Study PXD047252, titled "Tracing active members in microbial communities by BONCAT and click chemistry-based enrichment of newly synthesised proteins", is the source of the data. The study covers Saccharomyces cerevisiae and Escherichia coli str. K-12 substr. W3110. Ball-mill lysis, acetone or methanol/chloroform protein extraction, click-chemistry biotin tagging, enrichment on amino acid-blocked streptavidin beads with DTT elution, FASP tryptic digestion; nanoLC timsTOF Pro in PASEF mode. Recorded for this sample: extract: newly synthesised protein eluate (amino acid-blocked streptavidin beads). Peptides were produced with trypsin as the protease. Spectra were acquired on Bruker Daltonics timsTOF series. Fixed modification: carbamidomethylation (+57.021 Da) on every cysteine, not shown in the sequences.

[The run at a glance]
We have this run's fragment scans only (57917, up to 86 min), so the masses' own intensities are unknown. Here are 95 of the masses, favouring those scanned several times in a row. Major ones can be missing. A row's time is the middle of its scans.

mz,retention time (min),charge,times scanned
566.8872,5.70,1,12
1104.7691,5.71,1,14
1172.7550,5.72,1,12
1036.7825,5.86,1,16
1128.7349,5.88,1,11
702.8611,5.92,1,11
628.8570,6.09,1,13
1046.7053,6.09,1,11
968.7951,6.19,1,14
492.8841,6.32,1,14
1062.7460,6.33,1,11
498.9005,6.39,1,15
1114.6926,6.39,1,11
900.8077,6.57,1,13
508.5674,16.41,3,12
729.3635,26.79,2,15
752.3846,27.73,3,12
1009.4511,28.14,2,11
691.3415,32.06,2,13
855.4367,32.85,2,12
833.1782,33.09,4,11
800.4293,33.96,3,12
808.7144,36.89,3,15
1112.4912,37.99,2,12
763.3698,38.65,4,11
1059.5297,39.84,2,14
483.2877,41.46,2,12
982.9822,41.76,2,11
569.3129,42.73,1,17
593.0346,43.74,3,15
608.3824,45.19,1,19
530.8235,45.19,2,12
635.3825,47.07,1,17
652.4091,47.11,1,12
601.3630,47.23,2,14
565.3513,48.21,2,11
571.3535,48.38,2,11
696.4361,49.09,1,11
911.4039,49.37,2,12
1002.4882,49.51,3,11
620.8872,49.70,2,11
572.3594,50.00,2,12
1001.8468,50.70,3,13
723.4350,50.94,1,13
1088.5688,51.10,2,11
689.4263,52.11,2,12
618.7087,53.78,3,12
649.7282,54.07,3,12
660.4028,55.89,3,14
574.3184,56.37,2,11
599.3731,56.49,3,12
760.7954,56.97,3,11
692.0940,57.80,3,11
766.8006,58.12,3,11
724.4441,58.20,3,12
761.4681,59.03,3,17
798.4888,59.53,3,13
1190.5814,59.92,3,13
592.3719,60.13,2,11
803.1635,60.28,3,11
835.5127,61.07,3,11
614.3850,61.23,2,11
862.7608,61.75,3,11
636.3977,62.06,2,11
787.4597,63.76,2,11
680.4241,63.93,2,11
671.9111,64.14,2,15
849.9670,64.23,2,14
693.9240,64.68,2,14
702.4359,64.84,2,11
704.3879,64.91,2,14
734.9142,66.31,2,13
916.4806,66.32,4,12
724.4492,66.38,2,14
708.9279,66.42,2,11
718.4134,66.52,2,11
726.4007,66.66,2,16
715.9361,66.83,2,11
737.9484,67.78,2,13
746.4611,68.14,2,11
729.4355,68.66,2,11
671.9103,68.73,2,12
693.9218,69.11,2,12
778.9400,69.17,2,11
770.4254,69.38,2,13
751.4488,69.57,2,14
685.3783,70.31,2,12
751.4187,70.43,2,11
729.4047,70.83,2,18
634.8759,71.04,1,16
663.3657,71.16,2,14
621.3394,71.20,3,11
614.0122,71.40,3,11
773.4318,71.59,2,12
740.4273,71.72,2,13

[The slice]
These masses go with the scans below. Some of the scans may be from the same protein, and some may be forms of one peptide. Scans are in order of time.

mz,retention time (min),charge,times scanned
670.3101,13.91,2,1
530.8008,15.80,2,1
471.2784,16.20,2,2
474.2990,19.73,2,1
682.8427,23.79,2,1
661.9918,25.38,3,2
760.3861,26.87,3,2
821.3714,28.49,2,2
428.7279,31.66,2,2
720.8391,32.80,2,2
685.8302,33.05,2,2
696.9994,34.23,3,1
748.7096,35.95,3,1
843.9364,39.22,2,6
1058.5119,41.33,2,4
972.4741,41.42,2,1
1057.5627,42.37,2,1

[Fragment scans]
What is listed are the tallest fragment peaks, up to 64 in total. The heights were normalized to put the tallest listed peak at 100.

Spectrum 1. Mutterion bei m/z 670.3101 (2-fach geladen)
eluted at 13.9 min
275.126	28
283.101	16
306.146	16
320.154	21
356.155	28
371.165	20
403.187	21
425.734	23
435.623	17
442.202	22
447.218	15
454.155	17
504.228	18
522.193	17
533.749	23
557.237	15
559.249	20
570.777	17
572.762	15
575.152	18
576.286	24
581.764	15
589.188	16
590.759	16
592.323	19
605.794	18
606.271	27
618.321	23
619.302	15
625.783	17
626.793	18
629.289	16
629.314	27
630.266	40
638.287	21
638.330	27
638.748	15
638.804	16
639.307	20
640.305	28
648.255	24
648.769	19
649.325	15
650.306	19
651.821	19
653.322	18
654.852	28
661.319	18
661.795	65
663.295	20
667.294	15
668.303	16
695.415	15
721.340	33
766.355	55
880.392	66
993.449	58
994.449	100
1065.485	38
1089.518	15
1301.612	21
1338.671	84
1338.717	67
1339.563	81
Match: HHQTYVNNANAA (confident, 99%)
Ions assigned: 275.13: b2, 403.19: b3, 504.23: b4, 667.29: b5, 766.36: b6, 880.39: b7, 994.45: b8, 1065.49: b9, 625.78: b11++, 557.24: y6-NH3, 581.76: b10-NH3++, 661.80: p-NH3++, 371.17: internal NANA

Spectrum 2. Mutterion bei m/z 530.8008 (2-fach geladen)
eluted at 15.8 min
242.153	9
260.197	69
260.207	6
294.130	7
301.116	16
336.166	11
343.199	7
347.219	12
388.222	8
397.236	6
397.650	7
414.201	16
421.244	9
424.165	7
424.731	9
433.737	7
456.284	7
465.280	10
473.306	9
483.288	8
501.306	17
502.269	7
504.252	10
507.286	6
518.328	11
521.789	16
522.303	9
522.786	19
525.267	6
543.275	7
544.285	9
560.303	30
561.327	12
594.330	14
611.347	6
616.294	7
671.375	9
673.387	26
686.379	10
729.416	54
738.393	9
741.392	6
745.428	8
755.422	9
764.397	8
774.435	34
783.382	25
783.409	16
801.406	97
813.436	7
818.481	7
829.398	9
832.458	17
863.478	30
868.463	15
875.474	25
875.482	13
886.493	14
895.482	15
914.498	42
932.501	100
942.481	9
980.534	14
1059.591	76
Match: KGTTLQGDLK (confident, 99%)
Ions assigned: 260.20: y2, 560.30: y5, 673.39: y6, 774.44: y7, 875.48: y8, 932.50: y9, 388.22: b4, 501.31: b5, 686.38: b7, 801.41: b8, 914.50: b9, 543.28: y5-NH3, 483.29: b5-H2O, 242.15: b5-H2O++, 611.35: b6-H2O, 783.41: b8-H2O, 473.31: a5, 886.49: a9, 521.79: p-H2O++, 301.12: internal QGD, 343.20: internal TLQ

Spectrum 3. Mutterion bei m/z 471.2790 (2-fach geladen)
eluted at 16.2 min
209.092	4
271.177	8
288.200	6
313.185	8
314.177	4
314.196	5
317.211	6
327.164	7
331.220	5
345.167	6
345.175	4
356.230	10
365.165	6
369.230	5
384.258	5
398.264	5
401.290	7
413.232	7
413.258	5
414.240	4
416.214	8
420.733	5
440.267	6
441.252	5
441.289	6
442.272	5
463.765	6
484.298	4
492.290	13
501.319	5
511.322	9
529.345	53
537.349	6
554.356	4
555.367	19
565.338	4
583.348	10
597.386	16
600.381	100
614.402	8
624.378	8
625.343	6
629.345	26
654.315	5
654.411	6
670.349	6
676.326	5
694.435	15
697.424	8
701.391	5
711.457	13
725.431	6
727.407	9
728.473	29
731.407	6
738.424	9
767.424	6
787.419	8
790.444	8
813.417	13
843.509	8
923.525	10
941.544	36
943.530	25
Match: ETPIAVRR (unlikely, 35%); else RLATPDLR (unlikely, 20%); else none of these (possible, 45%)
The fragments do not clearly separate these candidates.
Ions assigned (first sequence): 331.22: y2, 501.32: y4, 614.40: y5, 711.46: y6, 356.23: y6++, 767.42: b7, 413.26: y3-NH3, 484.30: y4-NH3, 941.54: p

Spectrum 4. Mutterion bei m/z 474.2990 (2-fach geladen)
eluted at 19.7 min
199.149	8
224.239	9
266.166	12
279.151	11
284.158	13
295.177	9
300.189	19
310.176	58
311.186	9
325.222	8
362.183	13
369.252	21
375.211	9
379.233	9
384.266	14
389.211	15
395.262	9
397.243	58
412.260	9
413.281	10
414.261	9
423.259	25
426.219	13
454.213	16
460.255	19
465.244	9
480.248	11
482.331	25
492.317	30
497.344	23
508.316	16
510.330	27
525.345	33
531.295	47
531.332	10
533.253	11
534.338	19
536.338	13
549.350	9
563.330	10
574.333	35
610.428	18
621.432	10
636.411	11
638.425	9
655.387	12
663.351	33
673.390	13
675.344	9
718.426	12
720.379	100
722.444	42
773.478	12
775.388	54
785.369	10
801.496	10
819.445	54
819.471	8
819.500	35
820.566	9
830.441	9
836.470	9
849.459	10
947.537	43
Match: KPSVILYK (confident, 99%)
Ions assigned: 310.18: y2, 423.26: y3, 536.34: y4, 722.44: y6, 819.50: y7, 412.26: b4, 525.35: b5, 638.43: b6, 801.50: b7, 295.18: b3-H2O, 508.32: b5-NH3, 497.34: a5, 610.43: a6, 397.24: internal PSVI, 510.33: internal PSVIL, 673.39: internal PSVILY

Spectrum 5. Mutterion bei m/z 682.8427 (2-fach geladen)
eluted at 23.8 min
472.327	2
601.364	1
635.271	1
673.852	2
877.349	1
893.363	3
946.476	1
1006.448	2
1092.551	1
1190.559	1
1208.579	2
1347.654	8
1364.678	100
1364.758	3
Match: RDFSEEEIIAR (probable, 90%)
Ions assigned: 472.33: y4, 601.36: y5, 946.48: y8, 1208.58: y10, 635.27: b5, 893.36: b7, 1006.45: b8, 1190.56: b10, 673.85: p-H2O++, 1364.68: p

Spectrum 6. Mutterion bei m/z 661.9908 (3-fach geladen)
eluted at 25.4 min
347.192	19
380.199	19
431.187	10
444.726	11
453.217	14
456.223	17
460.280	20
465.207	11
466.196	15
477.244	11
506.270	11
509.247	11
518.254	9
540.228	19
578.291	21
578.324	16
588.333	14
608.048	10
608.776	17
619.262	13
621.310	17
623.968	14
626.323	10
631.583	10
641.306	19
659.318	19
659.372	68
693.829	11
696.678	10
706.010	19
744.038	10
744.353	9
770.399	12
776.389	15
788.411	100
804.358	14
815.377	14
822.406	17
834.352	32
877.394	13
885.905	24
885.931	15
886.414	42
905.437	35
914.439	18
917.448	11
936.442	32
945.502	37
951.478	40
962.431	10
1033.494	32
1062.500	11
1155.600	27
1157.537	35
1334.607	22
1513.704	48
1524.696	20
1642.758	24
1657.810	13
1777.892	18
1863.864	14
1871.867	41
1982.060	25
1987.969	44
Match: TPEHLPTEQYEAQLAEK (confident, 99%)
Ions assigned: 347.19: y3, 460.28: y4, 588.33: y5, 659.37: y6, 788.41: y7, 951.48: y8, 465.21: b4, 578.29: b5, 776.39: b7, 905.44: b8, 453.22: b8++, 1033.49: b9, 1524.70: b13, 770.40: y7-H2O, 1062.50: y9-NH3, 477.24: internal PEHL

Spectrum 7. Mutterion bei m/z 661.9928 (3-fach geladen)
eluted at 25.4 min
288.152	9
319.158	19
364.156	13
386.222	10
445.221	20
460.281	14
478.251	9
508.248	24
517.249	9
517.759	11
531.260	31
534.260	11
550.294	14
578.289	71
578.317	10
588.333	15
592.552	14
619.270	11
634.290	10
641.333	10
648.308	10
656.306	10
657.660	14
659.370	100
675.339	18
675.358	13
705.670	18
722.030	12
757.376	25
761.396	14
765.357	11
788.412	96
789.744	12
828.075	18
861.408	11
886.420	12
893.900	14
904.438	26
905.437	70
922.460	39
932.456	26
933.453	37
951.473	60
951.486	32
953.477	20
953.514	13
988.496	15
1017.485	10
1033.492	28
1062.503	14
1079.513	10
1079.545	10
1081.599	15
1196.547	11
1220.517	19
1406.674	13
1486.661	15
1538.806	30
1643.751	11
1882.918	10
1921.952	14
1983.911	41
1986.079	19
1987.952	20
Same precursor as scan 6 and at about the same time. Shared peaks include that scan's b5, b8, b9, y4, y5, y6, y7 and y8.
Match: TPEHLPTEQYEAQLAEK (confident, 99%)
Ions assigned: 460.28: y4, 588.33: y5, 659.37: y6, 788.41: y7, 951.47: y8, 1079.55: y9, 1406.67: y12, 1882.92: y16, 578.29: b5, 675.34: b6, 905.44: b8, 1033.49: b9, 517.25: b9++, 1196.55: b10, 933.45: y8-H2O, 1062.50: y9-NH3, 531.26: y9-H2O++, 508.25: b9-H2O++, 550.29: a5, 656.31: p-NH3+++, 619.27: internal PTEQY

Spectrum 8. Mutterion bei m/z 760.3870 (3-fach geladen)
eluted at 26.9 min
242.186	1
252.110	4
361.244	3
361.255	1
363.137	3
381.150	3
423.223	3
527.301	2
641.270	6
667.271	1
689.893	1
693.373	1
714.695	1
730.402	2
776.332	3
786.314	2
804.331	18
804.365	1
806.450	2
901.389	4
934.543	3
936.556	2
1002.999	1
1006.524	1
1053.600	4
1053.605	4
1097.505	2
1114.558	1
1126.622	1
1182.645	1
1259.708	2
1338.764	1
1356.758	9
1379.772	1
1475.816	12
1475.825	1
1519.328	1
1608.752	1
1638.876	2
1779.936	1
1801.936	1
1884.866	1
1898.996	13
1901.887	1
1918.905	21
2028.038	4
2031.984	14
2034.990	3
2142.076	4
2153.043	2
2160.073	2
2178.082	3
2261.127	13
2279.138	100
Match: HNEPYYPPVEPARPVGDLKT (confident, 99%)
Ions assigned: 361.24: y3, 1053.61: y10, 527.30: y10++, 1182.65: y11, 689.89: y13++, 1475.83: y14, 1638.88: y15, 1801.94: y16, 1899.00: y17, 2028.04: y18, 2142.08: y19, 714.70: y19+++, 252.11: b2, 381.15: b3, 641.27: b5, 804.33: b6, 901.39: b7, 1097.51: b9, 1918.91: b17, 2031.98: b18, 2160.07: b19, 363.14: b3-H2O, 786.31: b6-H2O, 1901.89: b17-NH3, 776.33: a6, 2279.14: p, 423.22: internal PPVE

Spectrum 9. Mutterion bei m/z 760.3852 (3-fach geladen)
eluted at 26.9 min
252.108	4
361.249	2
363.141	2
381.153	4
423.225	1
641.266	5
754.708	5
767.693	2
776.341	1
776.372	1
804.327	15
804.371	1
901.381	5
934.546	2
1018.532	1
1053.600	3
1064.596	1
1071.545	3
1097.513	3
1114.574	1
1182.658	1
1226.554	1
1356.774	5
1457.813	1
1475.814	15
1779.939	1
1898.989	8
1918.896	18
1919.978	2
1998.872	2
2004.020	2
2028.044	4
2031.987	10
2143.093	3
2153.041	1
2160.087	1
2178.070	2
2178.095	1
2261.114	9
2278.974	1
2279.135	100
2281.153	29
The same precursor as scan 8 and at about the same time. The peaks in common include that scan's b18, b19, y3, y10, y11, y14, y17 and y18.
Match: HNEPYYPPVEPARPVGDLKT (confident, 99%)
Ions assigned: 361.25: y3, 1053.60: y10, 1182.66: y11, 1475.81: y14, 1898.99: y17, 2028.04: y18, 1071.55: y19++, 252.11: b2, 381.15: b3, 641.27: b5, 804.33: b6, 901.38: b7, 1097.51: b9, 1226.55: b10, 1918.90: b17, 2031.99: b18, 2160.09: b19, 1457.81: y14-H2O, 363.14: b3-H2O, 2143.09: b19-NH3, 754.71: p-NH3+++, 2279.14: p, 423.23: internal PPVE

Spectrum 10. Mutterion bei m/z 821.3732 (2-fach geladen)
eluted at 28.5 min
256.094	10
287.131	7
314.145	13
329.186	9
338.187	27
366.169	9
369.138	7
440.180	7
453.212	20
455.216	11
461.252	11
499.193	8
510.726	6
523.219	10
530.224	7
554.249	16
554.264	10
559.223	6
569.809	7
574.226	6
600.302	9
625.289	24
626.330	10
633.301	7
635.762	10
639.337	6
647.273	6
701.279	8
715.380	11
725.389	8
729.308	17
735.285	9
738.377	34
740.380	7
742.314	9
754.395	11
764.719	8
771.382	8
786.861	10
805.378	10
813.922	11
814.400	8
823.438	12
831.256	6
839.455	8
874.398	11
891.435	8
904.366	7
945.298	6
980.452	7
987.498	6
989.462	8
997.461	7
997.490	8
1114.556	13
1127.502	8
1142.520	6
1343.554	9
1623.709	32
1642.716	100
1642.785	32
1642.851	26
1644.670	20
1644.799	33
Match: ALGGGCECVLATDYR (confident, 99%)
Ions assigned: 338.19: y2, 453.21: y3, 554.26: y4, 625.29: y5, 738.38: y6, 997.49: y8, 1343.55: y11, 729.31: y13++, 904.37: b9, 980.45: y8-NH3

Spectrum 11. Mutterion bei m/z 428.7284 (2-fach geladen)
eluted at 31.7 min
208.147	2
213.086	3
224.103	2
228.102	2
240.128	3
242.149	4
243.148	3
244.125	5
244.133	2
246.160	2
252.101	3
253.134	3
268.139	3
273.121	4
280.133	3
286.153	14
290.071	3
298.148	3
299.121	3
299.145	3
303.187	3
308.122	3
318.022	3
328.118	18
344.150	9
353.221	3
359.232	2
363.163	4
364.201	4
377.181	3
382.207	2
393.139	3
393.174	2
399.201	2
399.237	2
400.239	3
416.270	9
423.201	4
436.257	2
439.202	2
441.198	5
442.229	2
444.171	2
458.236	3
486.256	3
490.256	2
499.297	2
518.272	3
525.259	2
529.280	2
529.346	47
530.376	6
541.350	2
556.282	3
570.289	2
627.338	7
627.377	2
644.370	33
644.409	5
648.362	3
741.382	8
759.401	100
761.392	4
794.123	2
Match: PDDLLQR (probable, 95%)
Ions assigned: 529.35: y4, 644.37: y5, 759.40: y6, 213.09: b2, 328.12: b3, 441.20: b4, 286.15: y2-NH3, 399.24: y3-NH3, 627.34: y5-NH3, 741.38: y6-H2O, 242.15: internal LQ

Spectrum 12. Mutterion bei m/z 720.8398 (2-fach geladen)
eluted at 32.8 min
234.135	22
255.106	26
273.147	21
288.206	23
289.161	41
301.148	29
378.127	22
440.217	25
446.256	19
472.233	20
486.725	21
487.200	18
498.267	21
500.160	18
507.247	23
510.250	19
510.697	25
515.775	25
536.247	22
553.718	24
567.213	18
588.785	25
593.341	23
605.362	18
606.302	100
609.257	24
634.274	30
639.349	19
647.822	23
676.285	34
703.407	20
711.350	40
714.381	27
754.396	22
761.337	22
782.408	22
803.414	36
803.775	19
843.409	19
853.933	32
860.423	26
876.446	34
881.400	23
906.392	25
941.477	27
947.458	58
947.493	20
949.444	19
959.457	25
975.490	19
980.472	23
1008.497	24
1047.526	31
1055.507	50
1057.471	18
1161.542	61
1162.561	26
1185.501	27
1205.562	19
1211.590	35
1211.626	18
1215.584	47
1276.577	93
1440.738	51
Match: AAIERDFGSVDNF (likely, 80%); else none of these (unlikely, 20%)
Ions assigned: 1185.50: y10, 803.41: b7, 860.42: b8, 947.46: b9, 1161.54: b11, 378.13: y3-NH3, 843.41: b8-NH3

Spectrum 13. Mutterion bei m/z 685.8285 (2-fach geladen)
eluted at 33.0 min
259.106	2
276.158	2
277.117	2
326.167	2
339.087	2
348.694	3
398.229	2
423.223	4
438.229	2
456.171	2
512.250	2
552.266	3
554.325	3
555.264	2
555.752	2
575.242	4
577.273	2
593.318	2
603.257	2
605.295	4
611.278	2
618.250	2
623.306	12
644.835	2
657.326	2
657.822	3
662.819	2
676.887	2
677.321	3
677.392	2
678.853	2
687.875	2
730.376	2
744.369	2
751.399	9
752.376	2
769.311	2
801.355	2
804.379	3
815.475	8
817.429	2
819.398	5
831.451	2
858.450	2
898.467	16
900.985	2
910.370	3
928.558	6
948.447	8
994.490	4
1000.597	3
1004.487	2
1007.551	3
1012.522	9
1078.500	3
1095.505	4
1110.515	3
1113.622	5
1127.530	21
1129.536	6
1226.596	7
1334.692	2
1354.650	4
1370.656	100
Match: GSVDNFKAEFEK (confident, 99%)
Ions assigned: 276.16: y2, 423.22: y3, 552.27: y4, 623.31: y5, 751.40: y6, 898.47: y7, 1012.52: y8, 1127.53: y9, 1226.60: y10, 657.33: y11++, 819.40: b8, 948.45: b9, 1095.51: b10, 605.30: y5-H2O, 994.49: y8-H2O, 1110.52: y9-NH3, 555.26: y9-H2O++, 555.75: y9-NH3++, 456.17: b5-NH3, 1078.50: b10-NH3, 677.32: p-NH3++, 1370.66: p, 657.82: y11++ M+1

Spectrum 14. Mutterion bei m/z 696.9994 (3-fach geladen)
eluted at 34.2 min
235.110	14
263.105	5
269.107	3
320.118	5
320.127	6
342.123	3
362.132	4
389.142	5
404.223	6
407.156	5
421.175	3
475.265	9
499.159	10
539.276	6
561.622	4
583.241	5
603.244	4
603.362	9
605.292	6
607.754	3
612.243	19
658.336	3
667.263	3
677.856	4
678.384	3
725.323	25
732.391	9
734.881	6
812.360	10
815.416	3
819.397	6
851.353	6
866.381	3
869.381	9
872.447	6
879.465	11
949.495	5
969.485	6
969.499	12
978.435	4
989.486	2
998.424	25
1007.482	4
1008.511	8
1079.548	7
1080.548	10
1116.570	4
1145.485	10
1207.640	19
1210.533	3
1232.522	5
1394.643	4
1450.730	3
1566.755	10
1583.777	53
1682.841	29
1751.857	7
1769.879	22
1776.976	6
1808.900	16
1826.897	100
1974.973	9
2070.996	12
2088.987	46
Match: DFGSVDNFKAEFEKAAASR (confident, 99%)
Ions assigned: 404.22: y4, 475.27: y5, 603.36: y6, 732.39: y7, 879.47: y8, 1008.51: y9, 1079.55: y10, 1207.64: y11, 677.86: y12++, 734.88: y13++, 1583.78: y14, 1682.84: y15, 1769.88: y16, 1826.90: y17, 263.11: b2, 320.13: b3, 407.16: b4, 1210.53: b11, 1450.73: y13-H2O, 1566.76: y14-NH3, 1751.86: y16-H2O, 1808.90: y17-H2O, 389.14: b4-H2O, 603.24: b6-H2O, 235.11: a2, 2088.99: p

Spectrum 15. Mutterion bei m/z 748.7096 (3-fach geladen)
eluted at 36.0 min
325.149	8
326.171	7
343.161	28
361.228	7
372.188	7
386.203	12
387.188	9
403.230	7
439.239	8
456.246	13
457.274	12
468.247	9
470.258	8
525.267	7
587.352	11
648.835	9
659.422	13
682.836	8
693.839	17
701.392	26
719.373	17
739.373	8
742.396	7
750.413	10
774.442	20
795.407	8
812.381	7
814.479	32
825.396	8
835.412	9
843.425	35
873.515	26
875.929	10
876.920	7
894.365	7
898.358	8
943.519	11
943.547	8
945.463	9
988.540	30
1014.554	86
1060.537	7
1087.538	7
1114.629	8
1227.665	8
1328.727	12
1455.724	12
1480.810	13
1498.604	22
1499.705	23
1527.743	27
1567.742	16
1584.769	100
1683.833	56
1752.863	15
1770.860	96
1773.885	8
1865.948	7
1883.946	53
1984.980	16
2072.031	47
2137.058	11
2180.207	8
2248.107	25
Match: ATSTISVGYDNFDVDALTARK (confident, 99%)
Ions assigned: 659.42: y6, 774.44: y7, 873.52: y8, 988.54: y9, 682.84: y12++, 1527.74: y13, 1584.77: y14, 1683.83: y15, 1770.86: y16, 1883.95: y17, 1984.98: y18, 2072.03: y19, 1567.74: y14-NH3, 1752.86: y16-H2O, 876.92: y16-H2O++, 1865.95: y17-H2O, 343.16: b4-H2O, 456.25: b5-H2O

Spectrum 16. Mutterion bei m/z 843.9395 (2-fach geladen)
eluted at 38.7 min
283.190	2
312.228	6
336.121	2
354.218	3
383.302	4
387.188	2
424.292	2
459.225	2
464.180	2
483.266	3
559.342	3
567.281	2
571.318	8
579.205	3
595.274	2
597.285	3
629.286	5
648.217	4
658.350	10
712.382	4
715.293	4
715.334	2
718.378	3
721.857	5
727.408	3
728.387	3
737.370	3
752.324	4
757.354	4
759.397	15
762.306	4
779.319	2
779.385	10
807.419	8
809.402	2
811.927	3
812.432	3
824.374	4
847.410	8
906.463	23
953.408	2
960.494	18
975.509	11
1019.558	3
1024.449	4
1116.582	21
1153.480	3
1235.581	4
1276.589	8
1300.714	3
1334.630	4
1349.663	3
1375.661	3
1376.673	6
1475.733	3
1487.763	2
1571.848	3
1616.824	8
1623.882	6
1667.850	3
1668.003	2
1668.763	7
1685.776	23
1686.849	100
Match: SLGEAIGVLEQQSDLK (possible, 60%); else none of these (possible, 40%)
Ions assigned: 718.38: y6, 847.41: y7, 960.49: y8, 1116.58: y10, 1300.71: y12, 387.19: b4, 571.32: b6, 727.41: b8

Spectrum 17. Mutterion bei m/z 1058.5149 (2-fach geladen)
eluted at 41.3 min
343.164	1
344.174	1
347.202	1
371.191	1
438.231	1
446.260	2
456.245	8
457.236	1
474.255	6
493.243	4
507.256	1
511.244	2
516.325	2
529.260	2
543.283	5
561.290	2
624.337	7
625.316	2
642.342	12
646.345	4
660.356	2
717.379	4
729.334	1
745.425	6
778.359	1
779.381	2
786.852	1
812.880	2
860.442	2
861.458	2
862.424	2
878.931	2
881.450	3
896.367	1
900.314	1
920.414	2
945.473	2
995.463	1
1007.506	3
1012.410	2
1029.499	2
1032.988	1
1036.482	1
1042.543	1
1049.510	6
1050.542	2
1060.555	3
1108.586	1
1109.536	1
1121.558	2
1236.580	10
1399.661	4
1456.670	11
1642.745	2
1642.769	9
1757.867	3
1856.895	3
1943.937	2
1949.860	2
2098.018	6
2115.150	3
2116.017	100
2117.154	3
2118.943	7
Against scan 15, this peptide measures about 128.09 Da lighter. Moved by the same mass: that scan's y7 to 646.35 (y6 here), y8 to 745.43 (y7 here), y9 to 860.44 (y8 here), y13 to 1399.66 (y12 here), y14 to 1456.67 (y13 here).
Match: ATSTISVGYDNFDVDALTAR (confident, 99%)
Ions assigned: 347.20: y3, 646.35: y6, 745.43: y7, 860.44: y8, 1007.51: y9, 1121.56: y10, 1236.58: y11, 1399.66: y12, 1456.67: y13, 778.36: y14++, 1642.77: y15, 1856.90: y17, 1943.94: y18, 474.26: b5, 561.29: b6, 660.36: b7, 717.38: b8, 995.46: b10, 812.88: y15-H2O++, 343.16: b4-H2O, 456.25: b5-H2O, 543.28: b6-H2O, 642.34: b7-H2O, 862.42: b9-H2O, 446.26: a5, 1049.51: p-H2O++, 2116.02: p

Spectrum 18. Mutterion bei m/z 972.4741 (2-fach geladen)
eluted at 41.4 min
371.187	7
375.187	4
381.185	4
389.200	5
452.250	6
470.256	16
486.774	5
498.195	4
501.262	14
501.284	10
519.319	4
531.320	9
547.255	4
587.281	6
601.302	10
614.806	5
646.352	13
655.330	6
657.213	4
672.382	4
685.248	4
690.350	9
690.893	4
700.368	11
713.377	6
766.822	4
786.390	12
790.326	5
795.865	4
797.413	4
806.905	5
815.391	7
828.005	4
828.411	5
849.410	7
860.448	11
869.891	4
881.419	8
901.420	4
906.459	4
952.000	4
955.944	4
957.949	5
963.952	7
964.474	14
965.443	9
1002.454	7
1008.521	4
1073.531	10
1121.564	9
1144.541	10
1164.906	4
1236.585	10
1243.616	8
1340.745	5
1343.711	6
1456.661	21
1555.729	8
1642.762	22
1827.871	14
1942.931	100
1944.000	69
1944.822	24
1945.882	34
Against scan 17, the neutral mass is about 172.08 Da lighter. The peaks in common include that scan's y6, y8, y10, y11, y13 and y15. Shifted by that mass: scan 17's b6 to 389.20 (b4 here).
Match: STISVGYDNFDVDALTAR (probable, 90%)
Ions assigned: 531.32: y5, 646.35: y6, 860.45: y8, 1121.56: y10, 1236.59: y11, 1456.66: y13, 1555.73: y14, 1642.76: y15, 389.20: b4, 371.19: b4-H2O, 470.26: b5-H2O, 690.35: b7-H2O, 963.95: p-NH3++

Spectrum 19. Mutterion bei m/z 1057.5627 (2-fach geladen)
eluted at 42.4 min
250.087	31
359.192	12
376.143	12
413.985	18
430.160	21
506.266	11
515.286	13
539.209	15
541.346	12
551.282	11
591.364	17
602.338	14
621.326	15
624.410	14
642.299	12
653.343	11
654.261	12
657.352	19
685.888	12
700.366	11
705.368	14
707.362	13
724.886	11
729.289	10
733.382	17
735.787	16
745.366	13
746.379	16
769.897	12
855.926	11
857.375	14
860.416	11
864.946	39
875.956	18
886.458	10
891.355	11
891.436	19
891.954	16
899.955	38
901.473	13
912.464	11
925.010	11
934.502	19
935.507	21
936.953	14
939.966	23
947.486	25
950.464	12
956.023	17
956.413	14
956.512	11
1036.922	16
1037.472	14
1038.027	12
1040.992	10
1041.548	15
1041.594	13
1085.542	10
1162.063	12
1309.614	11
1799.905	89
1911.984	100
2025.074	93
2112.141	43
Match: SSAIFINAGRGPVVDENALIA (unlikely, 35%); else none of these (likely, 65%)
Ions assigned: 745.37: y7, 359.19: b4, 506.27: b5, 733.38: b7, 899.96: b18++, 1911.98: b19, 956.51: b19++, 2025.07: b20, 855.93: b17-NH3++, 891.44: b18-NH3++, 947.49: b19-H2O++

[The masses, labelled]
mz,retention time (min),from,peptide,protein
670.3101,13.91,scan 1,HHQTYVNNANAA,sodA
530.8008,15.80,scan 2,KGTTLQGDLK,sodA
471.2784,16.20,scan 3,ETPIAVRR (only a guess),-
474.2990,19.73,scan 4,KPSVILYK,tkrA (or a close relative)
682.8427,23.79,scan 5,RDFSEEEIIAR,fadB
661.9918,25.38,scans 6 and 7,TPEHLPTEQYEAQLAEK,trmA
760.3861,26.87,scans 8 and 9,HNEPYYPPVEPARPVGDLKT,fadB
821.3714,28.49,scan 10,ALGGGCECVLATDYR,fadB
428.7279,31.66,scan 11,PDDLLQR,tkrA (or a close relative)
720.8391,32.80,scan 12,AAIERDFGSVDNF (uncertain),"sodA, if the peptide is right"
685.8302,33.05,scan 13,GSVDNFKAEFEK,sodA
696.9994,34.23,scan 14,DFGSVDNFKAEFEKAAASR,sodA
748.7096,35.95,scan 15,ATSTISVGYDNFDVDALTARK,tkrA (or a close relative)
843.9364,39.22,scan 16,SLGEAIGVLEQQSDLK (uncertain),"fadB, if the peptide is right"
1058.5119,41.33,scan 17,ATSTISVGYDNFDVDALTAR,tkrA (or a close relative)
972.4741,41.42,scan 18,STISVGYDNFDVDALTAR,tkrA (or a close relative)
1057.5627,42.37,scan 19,SSAIFINAGRGPVVDENALIA (only a guess),"tkrA (or a close relative), if the peptide is right"

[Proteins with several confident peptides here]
- Scans 1, 2, 13 and 14: 4 peptides of Superoxide dismutase [Mn] (sodA, P66828). These scans cover residues 31-42, 91-100 and 106-124 of its 206 residues. Scan 12 may belong here too.
- Scans 4, 11, 15, 17 and 18: 5 peptides of Glyoxylate/hydroxypyruvate reductase B (tkrA, P58220). These scans cover residues 2-9, 12-18 and 69-89 of its 324 residues. Each could also come from a close relative. Scan 19 may belong here too.
- Scans 5, 8, 9 and 10: 3 peptides of Fatty acid oxidation complex subunit alpha (fadB, P21177). These scans cover residues 113-127, 620-630 and 709-728 of its 729 residues. Scan 16 may belong here too.